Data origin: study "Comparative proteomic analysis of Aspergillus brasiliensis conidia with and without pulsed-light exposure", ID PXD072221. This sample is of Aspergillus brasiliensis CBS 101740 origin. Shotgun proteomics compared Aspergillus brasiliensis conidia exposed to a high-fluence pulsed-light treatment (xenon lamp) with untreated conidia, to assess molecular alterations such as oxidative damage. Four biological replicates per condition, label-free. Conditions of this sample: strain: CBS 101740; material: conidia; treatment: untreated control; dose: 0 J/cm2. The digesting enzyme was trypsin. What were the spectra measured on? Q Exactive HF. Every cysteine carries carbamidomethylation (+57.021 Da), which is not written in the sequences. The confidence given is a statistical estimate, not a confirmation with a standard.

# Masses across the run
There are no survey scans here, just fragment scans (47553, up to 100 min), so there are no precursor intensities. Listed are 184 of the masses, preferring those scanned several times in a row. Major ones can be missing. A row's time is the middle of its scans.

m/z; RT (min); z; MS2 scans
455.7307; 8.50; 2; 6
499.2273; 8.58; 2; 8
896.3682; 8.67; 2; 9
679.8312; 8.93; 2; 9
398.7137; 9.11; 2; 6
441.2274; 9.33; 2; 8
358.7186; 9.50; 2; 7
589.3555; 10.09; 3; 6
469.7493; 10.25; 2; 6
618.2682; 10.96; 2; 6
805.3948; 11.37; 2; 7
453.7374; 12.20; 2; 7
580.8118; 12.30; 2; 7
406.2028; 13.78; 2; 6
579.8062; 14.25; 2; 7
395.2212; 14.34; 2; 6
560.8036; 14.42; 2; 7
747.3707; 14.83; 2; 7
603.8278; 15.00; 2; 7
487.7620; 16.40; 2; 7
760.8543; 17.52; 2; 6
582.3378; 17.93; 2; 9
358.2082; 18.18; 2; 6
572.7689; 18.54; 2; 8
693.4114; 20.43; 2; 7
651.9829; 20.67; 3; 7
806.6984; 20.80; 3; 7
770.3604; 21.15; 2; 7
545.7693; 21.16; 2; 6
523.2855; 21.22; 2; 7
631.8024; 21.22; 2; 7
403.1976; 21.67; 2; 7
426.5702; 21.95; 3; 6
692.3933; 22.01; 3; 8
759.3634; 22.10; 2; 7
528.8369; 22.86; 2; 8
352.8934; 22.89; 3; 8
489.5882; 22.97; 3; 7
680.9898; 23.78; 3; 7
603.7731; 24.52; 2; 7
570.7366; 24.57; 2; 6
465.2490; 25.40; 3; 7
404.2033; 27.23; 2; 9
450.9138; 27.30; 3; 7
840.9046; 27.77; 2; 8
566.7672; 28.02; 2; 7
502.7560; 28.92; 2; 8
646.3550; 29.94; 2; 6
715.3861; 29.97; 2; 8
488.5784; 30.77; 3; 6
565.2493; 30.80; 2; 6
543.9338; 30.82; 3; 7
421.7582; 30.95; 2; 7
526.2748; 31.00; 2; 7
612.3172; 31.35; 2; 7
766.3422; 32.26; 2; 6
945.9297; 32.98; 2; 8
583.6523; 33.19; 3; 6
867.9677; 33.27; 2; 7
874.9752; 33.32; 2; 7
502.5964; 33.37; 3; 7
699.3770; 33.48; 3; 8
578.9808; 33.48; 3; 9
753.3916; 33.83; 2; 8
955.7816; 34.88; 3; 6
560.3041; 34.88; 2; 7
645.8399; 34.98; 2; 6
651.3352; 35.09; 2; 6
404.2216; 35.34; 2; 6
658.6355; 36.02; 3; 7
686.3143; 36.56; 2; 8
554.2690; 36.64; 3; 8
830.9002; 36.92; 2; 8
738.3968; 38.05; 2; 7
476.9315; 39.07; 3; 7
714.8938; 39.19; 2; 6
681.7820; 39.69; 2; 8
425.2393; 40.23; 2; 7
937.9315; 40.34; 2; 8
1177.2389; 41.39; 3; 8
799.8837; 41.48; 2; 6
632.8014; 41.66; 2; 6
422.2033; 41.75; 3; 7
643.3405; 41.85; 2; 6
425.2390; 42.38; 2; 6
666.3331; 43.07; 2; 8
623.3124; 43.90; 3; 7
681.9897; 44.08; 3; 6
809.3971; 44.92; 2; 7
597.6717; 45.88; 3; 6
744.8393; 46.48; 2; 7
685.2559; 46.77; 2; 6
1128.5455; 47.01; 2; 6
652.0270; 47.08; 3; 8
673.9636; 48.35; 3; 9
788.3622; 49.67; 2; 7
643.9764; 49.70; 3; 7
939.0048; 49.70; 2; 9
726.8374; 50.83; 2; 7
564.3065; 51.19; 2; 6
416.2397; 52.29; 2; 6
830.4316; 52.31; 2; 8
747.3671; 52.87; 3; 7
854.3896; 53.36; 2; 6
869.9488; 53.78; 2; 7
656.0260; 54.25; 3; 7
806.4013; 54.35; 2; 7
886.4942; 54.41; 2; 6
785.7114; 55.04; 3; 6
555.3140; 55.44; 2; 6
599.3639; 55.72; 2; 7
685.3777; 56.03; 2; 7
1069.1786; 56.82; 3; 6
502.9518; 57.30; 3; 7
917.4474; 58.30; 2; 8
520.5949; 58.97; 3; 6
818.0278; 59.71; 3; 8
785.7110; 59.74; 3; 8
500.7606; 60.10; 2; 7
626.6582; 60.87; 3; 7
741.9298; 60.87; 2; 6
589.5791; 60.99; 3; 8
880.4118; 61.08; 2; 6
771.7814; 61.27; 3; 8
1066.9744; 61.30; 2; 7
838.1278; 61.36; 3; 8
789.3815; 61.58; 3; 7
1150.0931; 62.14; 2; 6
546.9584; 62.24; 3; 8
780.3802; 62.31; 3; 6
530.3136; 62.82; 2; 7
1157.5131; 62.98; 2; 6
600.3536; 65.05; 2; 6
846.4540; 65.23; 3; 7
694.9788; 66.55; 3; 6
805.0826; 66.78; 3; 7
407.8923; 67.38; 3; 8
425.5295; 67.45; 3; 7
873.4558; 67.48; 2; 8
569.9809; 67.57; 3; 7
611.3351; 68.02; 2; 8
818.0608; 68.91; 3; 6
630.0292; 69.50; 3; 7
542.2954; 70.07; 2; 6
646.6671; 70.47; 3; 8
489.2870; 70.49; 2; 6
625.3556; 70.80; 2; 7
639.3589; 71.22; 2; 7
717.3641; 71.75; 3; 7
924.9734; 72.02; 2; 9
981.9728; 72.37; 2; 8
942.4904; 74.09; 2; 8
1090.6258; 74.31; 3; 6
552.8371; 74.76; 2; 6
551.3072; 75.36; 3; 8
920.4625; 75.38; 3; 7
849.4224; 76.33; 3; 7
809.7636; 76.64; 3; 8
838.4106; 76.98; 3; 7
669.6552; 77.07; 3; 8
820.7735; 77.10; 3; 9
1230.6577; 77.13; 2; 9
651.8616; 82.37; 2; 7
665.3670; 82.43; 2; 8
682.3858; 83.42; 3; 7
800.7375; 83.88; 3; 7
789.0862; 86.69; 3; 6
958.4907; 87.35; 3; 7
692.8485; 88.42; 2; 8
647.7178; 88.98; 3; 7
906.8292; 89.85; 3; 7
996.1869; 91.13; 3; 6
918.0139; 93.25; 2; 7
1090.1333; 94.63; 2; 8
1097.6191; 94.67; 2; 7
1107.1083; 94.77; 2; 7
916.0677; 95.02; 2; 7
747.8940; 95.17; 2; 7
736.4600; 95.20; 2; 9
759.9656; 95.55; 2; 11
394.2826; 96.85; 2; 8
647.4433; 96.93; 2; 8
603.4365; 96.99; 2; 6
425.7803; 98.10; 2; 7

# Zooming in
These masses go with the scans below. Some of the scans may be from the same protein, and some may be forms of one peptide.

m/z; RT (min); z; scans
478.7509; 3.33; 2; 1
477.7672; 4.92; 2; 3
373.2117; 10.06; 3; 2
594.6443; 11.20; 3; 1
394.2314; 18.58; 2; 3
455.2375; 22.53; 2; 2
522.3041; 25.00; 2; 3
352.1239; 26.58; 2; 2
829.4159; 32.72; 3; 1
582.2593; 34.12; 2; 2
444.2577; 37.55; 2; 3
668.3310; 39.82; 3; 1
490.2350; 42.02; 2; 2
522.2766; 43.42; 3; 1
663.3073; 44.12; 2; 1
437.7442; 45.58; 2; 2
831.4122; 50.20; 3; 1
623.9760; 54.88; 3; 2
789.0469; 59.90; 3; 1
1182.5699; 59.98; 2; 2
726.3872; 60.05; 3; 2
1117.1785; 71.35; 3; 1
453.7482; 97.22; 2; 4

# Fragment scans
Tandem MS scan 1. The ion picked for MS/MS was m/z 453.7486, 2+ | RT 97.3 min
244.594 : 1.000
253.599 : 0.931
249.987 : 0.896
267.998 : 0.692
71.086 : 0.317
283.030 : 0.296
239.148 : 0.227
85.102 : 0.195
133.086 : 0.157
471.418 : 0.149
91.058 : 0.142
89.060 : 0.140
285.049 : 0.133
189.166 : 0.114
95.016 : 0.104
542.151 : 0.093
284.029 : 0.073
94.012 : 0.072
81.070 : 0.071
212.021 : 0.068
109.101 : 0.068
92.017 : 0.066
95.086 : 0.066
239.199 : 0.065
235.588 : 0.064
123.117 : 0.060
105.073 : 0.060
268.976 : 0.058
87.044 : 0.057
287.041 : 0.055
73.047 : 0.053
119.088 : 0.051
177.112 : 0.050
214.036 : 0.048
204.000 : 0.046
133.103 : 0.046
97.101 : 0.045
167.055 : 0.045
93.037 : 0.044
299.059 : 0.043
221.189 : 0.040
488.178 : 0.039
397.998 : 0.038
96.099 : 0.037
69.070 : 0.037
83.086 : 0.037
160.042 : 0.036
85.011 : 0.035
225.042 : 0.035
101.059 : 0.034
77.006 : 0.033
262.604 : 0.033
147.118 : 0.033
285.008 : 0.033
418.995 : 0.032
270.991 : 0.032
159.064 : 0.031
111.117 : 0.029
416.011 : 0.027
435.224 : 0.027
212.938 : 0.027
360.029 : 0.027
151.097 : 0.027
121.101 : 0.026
Matched peaks: -
Proposed sequence: no reliable match

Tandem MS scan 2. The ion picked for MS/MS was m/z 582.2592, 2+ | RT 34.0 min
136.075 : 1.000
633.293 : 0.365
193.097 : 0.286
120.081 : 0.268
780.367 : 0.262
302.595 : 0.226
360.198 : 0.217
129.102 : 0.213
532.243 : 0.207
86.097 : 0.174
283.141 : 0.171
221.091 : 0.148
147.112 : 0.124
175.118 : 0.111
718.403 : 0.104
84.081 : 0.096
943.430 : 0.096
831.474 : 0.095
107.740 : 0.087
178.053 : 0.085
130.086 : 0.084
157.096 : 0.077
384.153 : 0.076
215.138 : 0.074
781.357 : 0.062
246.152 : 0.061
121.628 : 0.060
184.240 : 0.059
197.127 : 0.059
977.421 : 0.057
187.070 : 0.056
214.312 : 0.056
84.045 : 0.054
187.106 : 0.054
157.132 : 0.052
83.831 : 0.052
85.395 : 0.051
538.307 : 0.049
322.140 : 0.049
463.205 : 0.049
Matched peaks: y1 = 175.118 | y4 = 360.198 | y6 = 532.243 | y7 = 633.293 | y8 = 780.367 | y9 = 943.430 | b2 = 221.091 | b3 = 384.153 | y9-18(2+) = 463.205 | a2 = 193.097 | imm. F = 120.081 | imm. Y = 136.075
Proposed sequence: GYYFTGDGAGR (secure, 99%)
From: Acetyl-coenzyme A synthetase (ASPBRDRAFT_43884, A0A1L9UH34)

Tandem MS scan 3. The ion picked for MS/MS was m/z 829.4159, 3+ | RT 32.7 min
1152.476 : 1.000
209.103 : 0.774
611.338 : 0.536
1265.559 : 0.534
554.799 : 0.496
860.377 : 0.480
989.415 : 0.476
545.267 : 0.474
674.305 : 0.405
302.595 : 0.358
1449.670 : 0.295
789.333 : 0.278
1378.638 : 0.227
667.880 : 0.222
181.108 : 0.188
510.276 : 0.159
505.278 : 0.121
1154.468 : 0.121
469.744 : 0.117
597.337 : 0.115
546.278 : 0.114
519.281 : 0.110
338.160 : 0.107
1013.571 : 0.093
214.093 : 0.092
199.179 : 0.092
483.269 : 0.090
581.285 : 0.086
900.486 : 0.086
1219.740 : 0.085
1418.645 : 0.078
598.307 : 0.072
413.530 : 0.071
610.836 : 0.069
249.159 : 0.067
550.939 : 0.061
Matched peaks: y5 = 545.267 | y6 = 674.305 | y7 = 789.333 | y8 = 860.377 | y9 = 989.415 | y10 = 1152.476 | y11 = 1265.559 | y12 = 1378.638 | y13 = 1449.670 | b2 = 209.103 | b5 = 598.307 | b8(2+) = 469.744 | b9(2+) = 519.281 | b10(2+) = 554.799 | b11(2+) = 611.338 | b12(2+) = 667.880 | b3-18 = 338.160 | b5-17 = 581.285 | b9-18(2+) = 510.276 | b10-17(2+) = 546.278 | a2 = 181.108
Proposed sequence: HAFKNPDKVAIIYEADEPSEGR (secure, 99%)
From: Acetyl-coenzyme A synthetase (ASPBRDRAFT_43884, A0A1L9UH34)

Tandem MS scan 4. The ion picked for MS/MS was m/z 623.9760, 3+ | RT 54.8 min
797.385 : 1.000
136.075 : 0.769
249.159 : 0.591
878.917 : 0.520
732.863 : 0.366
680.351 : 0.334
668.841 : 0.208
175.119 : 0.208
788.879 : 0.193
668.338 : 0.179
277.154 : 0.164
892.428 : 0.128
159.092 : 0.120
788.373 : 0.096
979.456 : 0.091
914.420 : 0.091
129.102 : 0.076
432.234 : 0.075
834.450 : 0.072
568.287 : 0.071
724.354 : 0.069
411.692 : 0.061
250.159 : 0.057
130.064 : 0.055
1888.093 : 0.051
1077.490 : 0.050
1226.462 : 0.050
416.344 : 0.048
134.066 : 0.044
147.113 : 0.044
Matched peaks: y1 = 175.119 | y3 = 432.234 | y5 = 680.351 | y7 = 892.428 | y8 = 979.456 | y9(2+) = 568.287 | y11(2+) = 668.338 | y12(2+) = 732.863 | y13(2+) = 797.385 | y14(2+) = 878.917 | b2 = 277.154 | y12-17(2+) = 724.354 | y13-18(2+) = 788.373 | y13-17(2+) = 788.879 | a2 = 249.159 | imm. Y = 136.075 | imm. W = 159.092 | y11(2+) iso1 = 668.841
Proposed sequence: LYEESIRSPDTFWAR (secure, 99%)
From: Acetyl-coenzyme A synthetase (ASPBRDRAFT_43884, A0A1L9UH34)

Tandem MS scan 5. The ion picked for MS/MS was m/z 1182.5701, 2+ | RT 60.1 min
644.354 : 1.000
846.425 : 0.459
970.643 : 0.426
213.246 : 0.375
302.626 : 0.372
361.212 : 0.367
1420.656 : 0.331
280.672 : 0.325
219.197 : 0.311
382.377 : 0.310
Matched peaks: y3 = 361.212 | y6 = 644.354 | y8 = 846.425 | y14 = 1420.656
Proposed sequence: ILSGEEDSLGDTSTLSDPSVVDK (uncertain, 60%)
From: Acetyl-coenzyme A synthetase (ASPBRDRAFT_43884, A0A1L9UH34), if the peptide is right

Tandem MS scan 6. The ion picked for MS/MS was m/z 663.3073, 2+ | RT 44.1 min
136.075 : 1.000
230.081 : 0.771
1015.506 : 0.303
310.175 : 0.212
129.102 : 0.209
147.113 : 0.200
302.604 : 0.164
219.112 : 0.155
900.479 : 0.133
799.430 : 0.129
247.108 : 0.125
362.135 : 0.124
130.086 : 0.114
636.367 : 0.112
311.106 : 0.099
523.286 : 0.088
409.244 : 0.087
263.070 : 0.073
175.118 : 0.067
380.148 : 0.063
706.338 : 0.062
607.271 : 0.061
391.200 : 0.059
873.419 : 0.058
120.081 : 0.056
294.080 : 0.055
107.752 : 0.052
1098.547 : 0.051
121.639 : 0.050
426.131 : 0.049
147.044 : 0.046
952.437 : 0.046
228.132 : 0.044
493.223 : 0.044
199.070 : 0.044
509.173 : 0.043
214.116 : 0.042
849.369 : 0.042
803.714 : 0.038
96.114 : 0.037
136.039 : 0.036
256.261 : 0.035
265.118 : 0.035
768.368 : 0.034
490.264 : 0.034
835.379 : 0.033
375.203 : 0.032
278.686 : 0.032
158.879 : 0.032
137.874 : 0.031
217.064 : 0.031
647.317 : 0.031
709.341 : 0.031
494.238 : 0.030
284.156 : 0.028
Matched peaks: y1 = 147.113 | y2 = 310.175 | y3 = 409.244 | y4 = 523.286 | y5 = 636.367 | y6 = 799.430 | y7 = 900.479 | y8 = 1015.506 | b2 = 311.106 | b3 = 426.131 | y1-18 = 129.102 | y1-17 = 130.086 | y9-64 = 1098.547 | b2-64 = 247.108 | b3-64 = 362.135 | b4-18 = 509.173 | b8-64 = 952.437 | int. NV = 214.116 | int. LN = 228.132 | int. M[Oxidation]D = 263.070 | int. TY = 265.118 | int. YLNV = 490.264 | imm. Y = 136.075
Proposed sequence: YM[Oxidation]DTYLNVYK (secure, 99%)
From: Acetyl-coenzyme A synthetase (ASPBRDRAFT_43884, A0A1L9UH34)

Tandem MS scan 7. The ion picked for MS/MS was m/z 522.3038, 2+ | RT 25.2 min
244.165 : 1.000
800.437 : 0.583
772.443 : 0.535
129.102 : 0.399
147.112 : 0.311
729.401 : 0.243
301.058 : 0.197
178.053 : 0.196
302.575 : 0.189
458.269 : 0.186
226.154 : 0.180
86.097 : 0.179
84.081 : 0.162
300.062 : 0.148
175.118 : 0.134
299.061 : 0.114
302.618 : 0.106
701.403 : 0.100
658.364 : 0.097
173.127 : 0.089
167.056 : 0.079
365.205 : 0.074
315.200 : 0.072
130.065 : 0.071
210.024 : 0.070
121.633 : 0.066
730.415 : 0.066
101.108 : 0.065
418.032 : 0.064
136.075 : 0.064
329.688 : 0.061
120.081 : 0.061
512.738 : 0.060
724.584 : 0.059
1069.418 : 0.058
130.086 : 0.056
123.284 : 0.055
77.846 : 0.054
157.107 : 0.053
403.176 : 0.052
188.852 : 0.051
Matched peaks: y1 = 147.112 | y2 = 244.165 | y3 = 315.200 | b6 = 658.364 | b6(2+) = 329.688 | b7 = 729.401 | b7(2+) = 365.205 | b8 = 800.437 | y1-18 = 129.102 | y1-17 = 130.086 | y2-18 = 226.154 | a7 = 701.403 | a8 = 772.443 | imm. K-17 = 84.081 | imm. L/I = 86.097 | imm. K = 101.108 | imm. F = 120.081
Proposed sequence: RSIGPFAAPK (probable, 90%)
From: Acetyl-coenzyme A synthetase (ASPBRDRAFT_43884, A0A1L9UH34)

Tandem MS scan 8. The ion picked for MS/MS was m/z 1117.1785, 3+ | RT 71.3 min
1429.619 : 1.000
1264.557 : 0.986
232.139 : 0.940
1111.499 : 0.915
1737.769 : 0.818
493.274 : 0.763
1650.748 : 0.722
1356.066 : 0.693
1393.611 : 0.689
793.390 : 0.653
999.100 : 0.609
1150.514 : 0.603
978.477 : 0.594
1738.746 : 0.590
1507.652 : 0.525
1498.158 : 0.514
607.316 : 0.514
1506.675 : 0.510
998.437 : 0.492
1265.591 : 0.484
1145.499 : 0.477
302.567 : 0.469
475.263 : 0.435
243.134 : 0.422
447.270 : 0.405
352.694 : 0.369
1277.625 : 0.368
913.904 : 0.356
Matched peaks: y2 = 232.139 | y5 = 607.316 | y6 = 793.390 | y8 = 978.477 | y10 = 1150.514 | y11 = 1264.557 | y12 = 1393.611 | y13 = 1506.675 | y15 = 1650.748 | y16 = 1737.769 | b2 = 243.134 | b4 = 493.274 | b8 = 998.437 | b9 = 1145.499 | b4-18 = 475.263 | b15-18 = 1738.746 | b16-17(2+) = 913.904 | parent-17(3+) = 1111.499
Proposed sequence: ELLHFDQDFQTTHSGSLENGDNAWFVEGR (probable, 90%)
From: Acetyl-coenzyme A synthetase (ASPBRDRAFT_43884, A0A1L9UH34)

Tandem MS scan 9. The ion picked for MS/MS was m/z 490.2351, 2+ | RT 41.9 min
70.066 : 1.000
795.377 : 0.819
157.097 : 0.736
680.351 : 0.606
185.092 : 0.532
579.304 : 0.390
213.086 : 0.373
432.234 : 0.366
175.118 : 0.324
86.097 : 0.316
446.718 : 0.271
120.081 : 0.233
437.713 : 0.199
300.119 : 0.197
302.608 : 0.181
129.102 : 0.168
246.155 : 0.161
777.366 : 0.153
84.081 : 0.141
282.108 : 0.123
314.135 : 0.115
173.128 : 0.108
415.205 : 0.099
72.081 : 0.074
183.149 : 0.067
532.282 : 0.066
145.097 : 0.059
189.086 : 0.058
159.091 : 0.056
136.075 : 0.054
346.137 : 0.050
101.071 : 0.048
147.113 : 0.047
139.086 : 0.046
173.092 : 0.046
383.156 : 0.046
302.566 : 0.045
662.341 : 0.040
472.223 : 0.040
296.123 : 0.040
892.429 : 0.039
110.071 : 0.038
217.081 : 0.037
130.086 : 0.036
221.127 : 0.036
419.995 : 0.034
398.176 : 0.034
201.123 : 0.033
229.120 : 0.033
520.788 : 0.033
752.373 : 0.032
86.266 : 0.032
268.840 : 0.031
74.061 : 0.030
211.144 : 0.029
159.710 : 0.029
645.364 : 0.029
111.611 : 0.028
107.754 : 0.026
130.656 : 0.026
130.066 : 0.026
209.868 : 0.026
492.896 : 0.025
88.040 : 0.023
Against scan 4, this peptide measures about 890.45 Da lighter. Shared peaks include scan 4's y1, y3, y5 and y7.
Matched peaks: y1 = 175.118 | y2 = 246.155 | y3 = 432.234 | y4 = 579.304 | y5 = 680.351 | y6 = 795.377 | y7 = 892.429 | y7(2+) = 446.718 | b2 = 185.092 | b3 = 300.119 | y3-17 = 415.205 | y5-18 = 662.341 | y6-18 = 777.366 | y7-18(2+) = 437.713 | b3-18 = 282.108 | b4-18 = 383.156 | a2 = 157.097 | int. DT-28 = 189.086 | int. PD = 213.086 | int. DT = 217.081 | int. PDT-18 = 296.123 | int. PDT = 314.135 | imm. P = 70.066 | imm. T = 74.061 | imm. D = 88.040 | imm. F = 120.081 | imm. W = 159.091
Proposed sequence: SPDTFWAR (secure, 99%)
From: Acetyl-coenzyme A synthetase (ASPBRDRAFT_43884, A0A1L9UH34)

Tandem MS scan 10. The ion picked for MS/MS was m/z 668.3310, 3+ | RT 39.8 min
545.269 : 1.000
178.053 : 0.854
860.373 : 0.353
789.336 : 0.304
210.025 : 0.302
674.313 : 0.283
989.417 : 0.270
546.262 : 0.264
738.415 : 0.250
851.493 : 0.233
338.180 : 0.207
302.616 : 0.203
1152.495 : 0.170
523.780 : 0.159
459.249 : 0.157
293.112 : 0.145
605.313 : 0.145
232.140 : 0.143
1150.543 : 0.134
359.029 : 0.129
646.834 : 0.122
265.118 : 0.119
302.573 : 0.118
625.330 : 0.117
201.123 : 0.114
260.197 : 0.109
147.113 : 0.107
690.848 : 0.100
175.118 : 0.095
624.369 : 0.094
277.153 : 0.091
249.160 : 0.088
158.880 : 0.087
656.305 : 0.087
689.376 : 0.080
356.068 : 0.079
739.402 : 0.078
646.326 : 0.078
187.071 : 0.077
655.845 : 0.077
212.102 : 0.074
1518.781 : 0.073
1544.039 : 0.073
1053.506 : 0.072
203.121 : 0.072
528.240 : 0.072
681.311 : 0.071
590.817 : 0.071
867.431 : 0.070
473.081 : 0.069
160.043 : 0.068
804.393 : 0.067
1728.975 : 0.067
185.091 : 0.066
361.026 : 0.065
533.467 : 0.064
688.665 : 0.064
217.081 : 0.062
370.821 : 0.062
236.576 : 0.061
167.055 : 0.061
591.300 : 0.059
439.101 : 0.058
Relative to scan 3, this peptide measures about 483.25 Da lighter. The peaks in common include that scan's y5, y6, y7, y8, y9 and y10.
Matched peaks: y1 = 175.118 | y2 = 232.140 | y5 = 545.269 | y6 = 674.313 | y7 = 789.336 | y8 = 860.373 | y9 = 989.417 | y10 = 1152.495 | b2 = 212.102 | b6 = 625.330 | b7 = 738.415 | b8 = 851.493 | y5-17 = 528.240 | y6-18 = 656.305 | y12-17(2+) = 681.311 | int. PDKVAI = 624.369
Proposed sequence: NPDKVAIIYEADEPSEGR (secure, 99%)
From: Acetyl-coenzyme A synthetase (ASPBRDRAFT_43884, A0A1L9UH34)

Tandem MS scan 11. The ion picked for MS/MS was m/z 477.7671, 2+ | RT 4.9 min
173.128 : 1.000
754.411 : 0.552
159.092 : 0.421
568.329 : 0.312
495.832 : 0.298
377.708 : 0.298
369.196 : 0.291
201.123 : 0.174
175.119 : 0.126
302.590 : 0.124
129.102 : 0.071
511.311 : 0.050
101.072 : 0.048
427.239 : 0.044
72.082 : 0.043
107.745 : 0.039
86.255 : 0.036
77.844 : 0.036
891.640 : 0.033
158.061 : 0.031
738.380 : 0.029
Matched peaks: y1 = 175.119 | y4 = 511.311 | y5 = 568.329 | y6 = 754.411 | y6(2+) = 377.708 | y7(2+) = 427.239 | b2 = 201.123 | b3-18 = 369.196 | a2 = 173.128 | imm. V = 72.082 | imm. W = 159.092
Proposed sequence: TVWGAHKR (secure, 99%)
From: Acetyl-coenzyme A synthetase (ASPBRDRAFT_43884, A0A1L9UH34)

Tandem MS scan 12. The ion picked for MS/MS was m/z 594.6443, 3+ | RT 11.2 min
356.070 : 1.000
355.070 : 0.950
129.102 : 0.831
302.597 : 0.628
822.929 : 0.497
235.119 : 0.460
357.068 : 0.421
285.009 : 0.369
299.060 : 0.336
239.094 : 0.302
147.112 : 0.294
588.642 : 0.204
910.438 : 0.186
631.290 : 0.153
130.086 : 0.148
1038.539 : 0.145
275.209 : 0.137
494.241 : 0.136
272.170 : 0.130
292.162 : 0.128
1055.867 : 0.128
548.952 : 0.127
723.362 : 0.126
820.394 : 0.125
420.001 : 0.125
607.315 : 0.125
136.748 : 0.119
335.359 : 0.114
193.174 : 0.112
Matched peaks: y1 = 147.112 | y2 = 275.209 | y7 = 910.438 | y8 = 1038.539 | y14(2+) = 822.929 | y14(3+) = 548.952 | b2 = 235.119 | b5 = 494.241 | b6 = 631.290 | y1-18 = 129.102 | y1-17 = 130.086 | parent-18(3+) = 588.642 | int. PTGTHL = 607.315
Proposed sequence: HPTGTHLKDLDEYKK (secure, 99%)
From: Acetyl-coenzyme A synthetase (ASPBRDRAFT_43884, A0A1L9UH34)

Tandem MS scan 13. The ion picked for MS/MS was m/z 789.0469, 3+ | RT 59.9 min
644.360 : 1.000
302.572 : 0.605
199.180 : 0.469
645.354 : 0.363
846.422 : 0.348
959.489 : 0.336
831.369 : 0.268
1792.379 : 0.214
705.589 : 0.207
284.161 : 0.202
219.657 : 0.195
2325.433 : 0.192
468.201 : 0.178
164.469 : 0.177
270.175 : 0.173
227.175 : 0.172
Matched peaks: y6 = 644.360 | y8 = 846.422 | y9 = 959.489 | b2 = 227.175 | b8 = 831.369 | a2 = 199.180 | int. PSV = 284.161
Proposed sequence: ILSGEEDSLGDTSTLSDPSVVDK at M+1 (uncertain, 60%)
From: Acetyl-coenzyme A synthetase (ASPBRDRAFT_43884, A0A1L9UH34), if the peptide is right

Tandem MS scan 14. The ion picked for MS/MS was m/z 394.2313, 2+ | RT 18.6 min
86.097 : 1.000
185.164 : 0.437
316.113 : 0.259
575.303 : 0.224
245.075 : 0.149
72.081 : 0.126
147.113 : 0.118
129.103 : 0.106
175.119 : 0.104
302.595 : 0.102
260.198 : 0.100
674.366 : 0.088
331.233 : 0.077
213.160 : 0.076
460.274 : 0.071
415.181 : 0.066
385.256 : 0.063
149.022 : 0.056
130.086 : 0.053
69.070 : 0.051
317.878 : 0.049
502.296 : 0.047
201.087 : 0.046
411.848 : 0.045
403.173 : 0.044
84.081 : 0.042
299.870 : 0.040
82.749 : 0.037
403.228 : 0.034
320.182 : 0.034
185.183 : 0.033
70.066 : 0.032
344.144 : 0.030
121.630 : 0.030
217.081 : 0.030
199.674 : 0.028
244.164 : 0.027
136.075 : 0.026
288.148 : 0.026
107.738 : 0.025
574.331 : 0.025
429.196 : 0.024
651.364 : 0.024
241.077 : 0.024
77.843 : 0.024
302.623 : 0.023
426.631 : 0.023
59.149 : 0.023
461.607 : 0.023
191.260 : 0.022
Matched peaks: y1 = 147.113 | y2 = 260.198 | y3 = 331.233 | y4 = 460.274 | y5 = 575.303 | y6 = 674.366 | b2 = 213.160 | y1-18 = 129.103 | y1-17 = 130.086 | a2 = 185.164 | int. EA = 201.087 | int. DE-28 = 217.081 | int. DE = 245.075 | int. DEA = 316.113 | int. VDE = 344.144 | int. VDEA = 415.181 | int. DEAL = 429.196 | imm. V = 72.081 | imm. K-17 = 84.081 | imm. L/I = 86.097
Proposed sequence: IVDEALK (secure, 98%)
From: Acetyl-coenzyme A synthetase (ASPBRDRAFT_43884, A0A1L9UH34)

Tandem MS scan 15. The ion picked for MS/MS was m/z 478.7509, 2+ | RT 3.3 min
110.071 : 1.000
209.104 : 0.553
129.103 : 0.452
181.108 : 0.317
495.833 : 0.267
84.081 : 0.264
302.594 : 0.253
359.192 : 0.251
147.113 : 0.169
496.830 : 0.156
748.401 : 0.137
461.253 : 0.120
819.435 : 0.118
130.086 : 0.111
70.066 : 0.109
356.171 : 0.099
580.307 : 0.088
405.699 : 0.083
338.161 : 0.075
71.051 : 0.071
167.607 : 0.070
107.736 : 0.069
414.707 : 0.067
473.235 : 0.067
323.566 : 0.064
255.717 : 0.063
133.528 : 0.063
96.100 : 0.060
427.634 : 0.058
Matched peaks: y1 = 147.113 | y3 = 359.192 | y4 = 473.235 | y6 = 748.401 | y7 = 819.435 | b2 = 209.104 | b3 = 356.171 | b7(2+) = 405.699 | y1-18 = 129.103 | y1-17 = 130.086 | b3-18 = 338.161 | a2 = 181.108 | int. AFKN = 461.253 | imm. P = 70.066 | imm. K-17 = 84.081 | imm. H = 110.071
Proposed sequence: HAFKNPDK (secure, 99%)
From: Acetyl-coenzyme A synthetase (ASPBRDRAFT_43884, A0A1L9UH34)

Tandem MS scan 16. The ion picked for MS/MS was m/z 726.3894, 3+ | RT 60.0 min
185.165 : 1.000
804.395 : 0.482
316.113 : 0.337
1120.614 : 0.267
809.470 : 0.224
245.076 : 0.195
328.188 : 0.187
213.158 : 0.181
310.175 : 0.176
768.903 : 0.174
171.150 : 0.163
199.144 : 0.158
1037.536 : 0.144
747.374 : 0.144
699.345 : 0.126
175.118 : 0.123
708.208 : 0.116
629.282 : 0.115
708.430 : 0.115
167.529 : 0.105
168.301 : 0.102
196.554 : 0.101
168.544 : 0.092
Matched peaks: y2 = 310.175 | y6 = 708.430 | y7 = 809.470 | y10 = 1120.614 | y13(2+) = 768.903 | b2 = 213.158 | b3 = 328.188 | a2 = 185.165 | int. DE = 245.076 | int. DEA = 316.113
Proposed sequence: IVDEALKQCPDVTSVLVYK (probable, 90%)
From: Acetyl-coenzyme A synthetase (ASPBRDRAFT_43884, A0A1L9UH34)

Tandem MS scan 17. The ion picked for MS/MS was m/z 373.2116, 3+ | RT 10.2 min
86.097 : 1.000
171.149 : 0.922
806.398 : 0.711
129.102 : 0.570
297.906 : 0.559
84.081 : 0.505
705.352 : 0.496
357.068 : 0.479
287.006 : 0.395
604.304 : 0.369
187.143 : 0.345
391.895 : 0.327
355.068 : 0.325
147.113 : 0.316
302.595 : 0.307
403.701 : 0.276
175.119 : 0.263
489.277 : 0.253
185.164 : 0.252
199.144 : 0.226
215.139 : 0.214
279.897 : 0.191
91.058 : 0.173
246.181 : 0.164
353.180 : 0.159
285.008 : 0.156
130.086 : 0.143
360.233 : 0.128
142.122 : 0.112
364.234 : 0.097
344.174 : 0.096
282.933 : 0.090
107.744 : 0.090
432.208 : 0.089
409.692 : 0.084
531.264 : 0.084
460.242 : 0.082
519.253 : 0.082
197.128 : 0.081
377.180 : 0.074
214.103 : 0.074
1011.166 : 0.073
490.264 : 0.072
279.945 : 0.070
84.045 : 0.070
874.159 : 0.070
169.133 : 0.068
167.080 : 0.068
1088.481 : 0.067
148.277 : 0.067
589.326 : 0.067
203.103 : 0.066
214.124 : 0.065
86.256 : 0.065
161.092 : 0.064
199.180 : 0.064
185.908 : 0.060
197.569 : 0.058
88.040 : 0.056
Matched peaks: y1 = 175.119 | y3 = 360.233 | y4 = 489.277 | y5 = 604.304 | y6 = 705.352 | y6(2+) = 353.180 | y7 = 806.398 | y7(2+) = 403.701 | y8(2+) = 460.242 | b2 = 199.144 | y6-18(2+) = 344.174 | a2 = 171.149 | imm. E-18 = 84.045 | imm. K-17 = 84.081 | imm. L/I = 86.097 | imm. D = 88.040
Proposed sequence: VVITTDEGKR (secure, 99%)
From: Acetyl-coenzyme A synthetase (ASPBRDRAFT_43884, A0A1L9UH34)

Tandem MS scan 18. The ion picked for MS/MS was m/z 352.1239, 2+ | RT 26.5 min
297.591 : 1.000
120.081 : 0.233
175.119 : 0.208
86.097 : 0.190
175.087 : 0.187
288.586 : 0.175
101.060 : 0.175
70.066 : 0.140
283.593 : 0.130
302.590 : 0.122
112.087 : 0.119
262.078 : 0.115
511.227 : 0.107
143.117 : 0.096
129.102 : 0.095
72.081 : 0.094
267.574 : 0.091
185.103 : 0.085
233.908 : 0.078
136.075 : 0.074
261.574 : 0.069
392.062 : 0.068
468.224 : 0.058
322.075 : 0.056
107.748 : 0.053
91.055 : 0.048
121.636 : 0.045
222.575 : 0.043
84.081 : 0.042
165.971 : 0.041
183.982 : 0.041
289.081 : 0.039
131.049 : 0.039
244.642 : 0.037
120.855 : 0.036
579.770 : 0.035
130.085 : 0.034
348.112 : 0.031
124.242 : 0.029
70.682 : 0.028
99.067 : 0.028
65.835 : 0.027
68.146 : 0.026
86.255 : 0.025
Matched peaks: -
Proposed sequence: no peptide assigned

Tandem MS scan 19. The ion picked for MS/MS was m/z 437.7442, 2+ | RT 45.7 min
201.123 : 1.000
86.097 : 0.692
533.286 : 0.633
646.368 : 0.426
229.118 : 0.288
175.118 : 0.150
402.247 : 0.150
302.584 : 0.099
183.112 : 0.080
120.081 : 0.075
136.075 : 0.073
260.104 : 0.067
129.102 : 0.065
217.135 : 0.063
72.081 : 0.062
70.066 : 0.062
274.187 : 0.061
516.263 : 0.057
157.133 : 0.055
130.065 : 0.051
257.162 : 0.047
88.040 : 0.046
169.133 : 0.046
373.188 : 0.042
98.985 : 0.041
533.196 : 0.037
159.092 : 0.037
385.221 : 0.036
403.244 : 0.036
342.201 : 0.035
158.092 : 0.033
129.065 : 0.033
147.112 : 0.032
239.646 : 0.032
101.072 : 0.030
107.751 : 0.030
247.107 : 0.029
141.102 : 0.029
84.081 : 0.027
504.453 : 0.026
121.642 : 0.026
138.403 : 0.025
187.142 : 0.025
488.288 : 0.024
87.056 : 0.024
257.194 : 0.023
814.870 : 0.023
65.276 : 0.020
Matched peaks: y1 = 175.118 | y2 = 274.187 | y3 = 402.247 | y4 = 533.286 | y5 = 646.368 | b2 = 229.118 | b3 = 342.201 | y1-17 = 158.092 | y2-17 = 257.162 | y3-17 = 385.221 | y4-17 = 516.263 | a1 = 88.040 | a2 = 201.123 | int. MQ = 260.104 | int. IMQ = 373.188 | imm. V = 72.081 | imm. L/I = 86.097 | imm. Q = 101.072
Proposed sequence: DLIMQVR (secure, 99%)
From: Acetyl-coenzyme A synthetase (ASPBRDRAFT_43884, A0A1L9UH34)

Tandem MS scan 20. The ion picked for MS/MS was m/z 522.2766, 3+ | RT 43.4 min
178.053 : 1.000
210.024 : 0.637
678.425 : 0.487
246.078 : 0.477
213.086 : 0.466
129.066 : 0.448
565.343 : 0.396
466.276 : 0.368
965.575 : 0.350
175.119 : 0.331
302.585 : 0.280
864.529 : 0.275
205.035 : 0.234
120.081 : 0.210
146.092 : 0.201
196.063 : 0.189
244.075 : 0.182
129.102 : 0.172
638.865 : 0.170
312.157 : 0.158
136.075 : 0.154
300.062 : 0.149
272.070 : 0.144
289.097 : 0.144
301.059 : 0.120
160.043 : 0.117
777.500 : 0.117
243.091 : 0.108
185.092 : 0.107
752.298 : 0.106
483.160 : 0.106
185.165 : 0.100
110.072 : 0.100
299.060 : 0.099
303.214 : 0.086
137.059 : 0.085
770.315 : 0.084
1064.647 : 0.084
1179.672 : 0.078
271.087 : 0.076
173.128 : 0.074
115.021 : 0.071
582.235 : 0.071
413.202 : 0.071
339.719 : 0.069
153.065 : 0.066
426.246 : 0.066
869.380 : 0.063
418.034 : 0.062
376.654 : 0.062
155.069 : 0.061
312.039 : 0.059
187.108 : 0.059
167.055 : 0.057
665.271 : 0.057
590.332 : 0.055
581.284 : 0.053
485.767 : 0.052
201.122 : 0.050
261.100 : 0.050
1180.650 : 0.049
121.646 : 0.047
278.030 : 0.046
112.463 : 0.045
Matched peaks: y1 = 175.119 | y2 = 303.214 | y3 = 466.276 | y4 = 565.343 | y5 = 678.425 | y5(2+) = 339.719 | y6 = 777.500 | y7 = 864.529 | y8 = 965.575 | y9 = 1064.647 | y10 = 1179.672 | y10(2+) = 590.332 | y11(2+) = 638.865 | y11(3+) = 426.246 | b2 = 289.097 | b2-18 = 271.087 | b2-17 = 272.070 | b4-18 = 483.160 | b5-18 = 582.235 | b7-18 = 770.315 | b8-18 = 869.380 | a2 = 261.100 | int. PDV = 312.157 | int. PDVT = 413.202 | imm. Y = 136.075
Proposed sequence: QCPDVTSVLVYKR (secure, 99%)
From: Acetyl-coenzyme A synthetase (ASPBRDRAFT_43884, A0A1L9UH34)

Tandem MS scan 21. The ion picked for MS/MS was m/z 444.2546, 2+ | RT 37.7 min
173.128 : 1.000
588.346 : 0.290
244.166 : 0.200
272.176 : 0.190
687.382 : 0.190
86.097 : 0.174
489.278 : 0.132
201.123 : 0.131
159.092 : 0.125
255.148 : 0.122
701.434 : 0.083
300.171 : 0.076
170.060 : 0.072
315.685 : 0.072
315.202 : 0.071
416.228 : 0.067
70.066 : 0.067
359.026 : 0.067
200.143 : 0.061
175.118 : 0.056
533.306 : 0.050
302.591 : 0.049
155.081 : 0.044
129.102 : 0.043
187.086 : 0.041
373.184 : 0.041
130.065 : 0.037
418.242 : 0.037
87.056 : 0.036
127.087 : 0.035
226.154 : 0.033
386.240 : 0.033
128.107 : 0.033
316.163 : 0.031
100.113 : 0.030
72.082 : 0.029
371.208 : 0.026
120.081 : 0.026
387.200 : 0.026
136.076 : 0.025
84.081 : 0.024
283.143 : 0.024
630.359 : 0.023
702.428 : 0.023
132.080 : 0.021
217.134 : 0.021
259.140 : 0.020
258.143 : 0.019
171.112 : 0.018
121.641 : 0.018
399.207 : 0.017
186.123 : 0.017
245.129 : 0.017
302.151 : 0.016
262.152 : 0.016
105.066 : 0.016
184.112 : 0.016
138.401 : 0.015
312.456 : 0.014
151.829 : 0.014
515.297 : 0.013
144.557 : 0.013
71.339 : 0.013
Matched peaks: y2 = 244.166 | y3 = 315.202 | y4 = 386.240 | y5 = 533.306 | y6 = 630.359 | y6(2+) = 315.685 | y7 = 687.382 | b2 = 201.123 | b3 = 258.143 | y1-18 = 129.102 | y2-18 = 226.154 | a2 = 173.128 | int. GP-28 = 127.087 | int. GP = 155.081 | int. IG = 171.112 | int. PF-28 = 217.134 | int. PF = 245.129 | int. GPF = 302.151 | int. PFA = 316.163 | int. GPFA = 373.184 | int. PFAA = 387.200 | imm. P = 70.066 | imm. K-17 = 84.081 | imm. L/I = 86.097 | imm. F = 120.081
Proposed sequence: SIGPFAAPK (secure, 99%)
From: Acetyl-coenzyme A synthetase (ASPBRDRAFT_43884, A0A1L9UH34)

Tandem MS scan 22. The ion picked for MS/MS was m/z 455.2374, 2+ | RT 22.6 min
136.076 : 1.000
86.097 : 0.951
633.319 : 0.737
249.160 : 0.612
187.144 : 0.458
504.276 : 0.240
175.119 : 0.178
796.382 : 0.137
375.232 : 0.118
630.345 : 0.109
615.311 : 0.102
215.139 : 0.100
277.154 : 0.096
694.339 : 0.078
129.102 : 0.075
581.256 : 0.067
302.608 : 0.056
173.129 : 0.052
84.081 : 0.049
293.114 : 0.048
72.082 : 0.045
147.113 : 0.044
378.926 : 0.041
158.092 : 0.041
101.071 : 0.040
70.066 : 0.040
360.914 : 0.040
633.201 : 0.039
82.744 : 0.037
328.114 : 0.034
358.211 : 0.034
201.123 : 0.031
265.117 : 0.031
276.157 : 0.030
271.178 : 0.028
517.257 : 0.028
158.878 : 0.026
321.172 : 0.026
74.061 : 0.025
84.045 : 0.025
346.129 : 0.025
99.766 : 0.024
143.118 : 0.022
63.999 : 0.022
Matched peaks: y1 = 175.119 | y3 = 375.232 | y4 = 504.276 | y5 = 633.319 | y6 = 796.382 | b2 = 277.154 | y1-17 = 158.092 | y2-17 = 271.178 | y3-17 = 358.211 | y5-18 = 615.311 | a2 = 249.160 | int. SI-28 = 173.129 | int. SI = 201.123 | int. YE-28 = 265.117 | int. YE = 293.114 | imm. E-18 = 84.045 | imm. L/I = 86.097 | imm. Y = 136.076
Proposed sequence: LYEESIR (secure, 99%)
From: Acetyl-coenzyme A synthetase (ASPBRDRAFT_43884, A0A1L9UH34)

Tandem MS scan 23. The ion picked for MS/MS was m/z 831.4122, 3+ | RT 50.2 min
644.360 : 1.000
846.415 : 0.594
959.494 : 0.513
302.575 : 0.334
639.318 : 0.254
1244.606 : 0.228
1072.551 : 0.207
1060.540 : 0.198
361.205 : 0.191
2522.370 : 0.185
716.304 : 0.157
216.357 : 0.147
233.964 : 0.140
Matched peaks: y3 = 361.205 | y6 = 644.360 | y8 = 846.415 | y9 = 959.494 | y10 = 1060.540 | b10 = 1072.551 | b12 = 1244.606
Proposed sequence: KILSGEEDSLGDTSTLSDPSVVDK (probable, 90%)
From: Acetyl-coenzyme A synthetase (ASPBRDRAFT_43884, A0A1L9UH34)

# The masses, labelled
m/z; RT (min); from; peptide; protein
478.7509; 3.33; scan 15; HAFKNPDK; Acetyl-coenzyme A synthetase (A0A1L9UH34)
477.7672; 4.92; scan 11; TVWGAHKR; Acetyl-coenzyme A synthetase (A0A1L9UH34)
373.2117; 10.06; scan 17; VVITTDEGKR; Acetyl-coenzyme A synthetase (A0A1L9UH34)
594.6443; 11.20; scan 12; HPTGTHLKDLDEYKK; Acetyl-coenzyme A synthetase (A0A1L9UH34)
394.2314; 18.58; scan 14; IVDEALK; Acetyl-coenzyme A synthetase (A0A1L9UH34)
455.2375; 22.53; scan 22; LYEESIR; Acetyl-coenzyme A synthetase (A0A1L9UH34)
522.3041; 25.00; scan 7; RSIGPFAAPK; Acetyl-coenzyme A synthetase (A0A1L9UH34)
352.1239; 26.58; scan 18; no label; -
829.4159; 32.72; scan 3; HAFKNPDKVAIIYEADEPSEGR; Acetyl-coenzyme A synthetase (A0A1L9UH34)
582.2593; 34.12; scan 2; GYYFTGDGAGR; Acetyl-coenzyme A synthetase (A0A1L9UH34)
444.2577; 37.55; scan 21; SIGPFAAPK; Acetyl-coenzyme A synthetase (A0A1L9UH34)
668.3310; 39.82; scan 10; NPDKVAIIYEADEPSEGR; Acetyl-coenzyme A synthetase (A0A1L9UH34)
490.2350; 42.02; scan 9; SPDTFWAR; Acetyl-coenzyme A synthetase (A0A1L9UH34)
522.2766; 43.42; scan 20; QCPDVTSVLVYKR; Acetyl-coenzyme A synthetase (A0A1L9UH34)
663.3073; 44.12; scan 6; YM[Oxidation]DTYLNVYK; Acetyl-coenzyme A synthetase (A0A1L9UH34)
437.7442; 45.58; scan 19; DLIMQVR; Acetyl-coenzyme A synthetase (A0A1L9UH34)
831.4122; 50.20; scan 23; KILSGEEDSLGDTSTLSDPSVVDK; Acetyl-coenzyme A synthetase (A0A1L9UH34)
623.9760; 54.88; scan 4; LYEESIRSPDTFWAR; Acetyl-coenzyme A synthetase (A0A1L9UH34)
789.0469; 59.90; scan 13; ILSGEEDSLGDTSTLSDPSVVDK at M+1 (uncertain); Acetyl-coenzyme A synthetase (A0A1L9UH34), if the peptide is right
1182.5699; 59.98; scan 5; ILSGEEDSLGDTSTLSDPSVVDK (uncertain); Acetyl-coenzyme A synthetase (A0A1L9UH34), if the peptide is right
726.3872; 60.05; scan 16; IVDEALKQCPDVTSVLVYK; Acetyl-coenzyme A synthetase (A0A1L9UH34)
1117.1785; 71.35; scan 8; ELLHFDQDFQTTHSGSLENGDNAWFVEGR; Acetyl-coenzyme A synthetase (A0A1L9UH34)
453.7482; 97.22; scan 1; no label; -

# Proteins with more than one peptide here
- Scans 2, 3, 4, 6, 7, 8, 9, 10, 11, 12, 14, 15, 16, 17, 19, 20, 21, 22 and 23: 19 peptides of Acetyl-coenzyme A synthetase (ASPBRDRAFT_43884, A0A1L9UH34). These scans cover residues 33-62, 66-94, 105-126, 202-211, 221-240, 495-523, 597-613 and 636-659 of its 670 residues. Scans 5 and 13 may belong here too.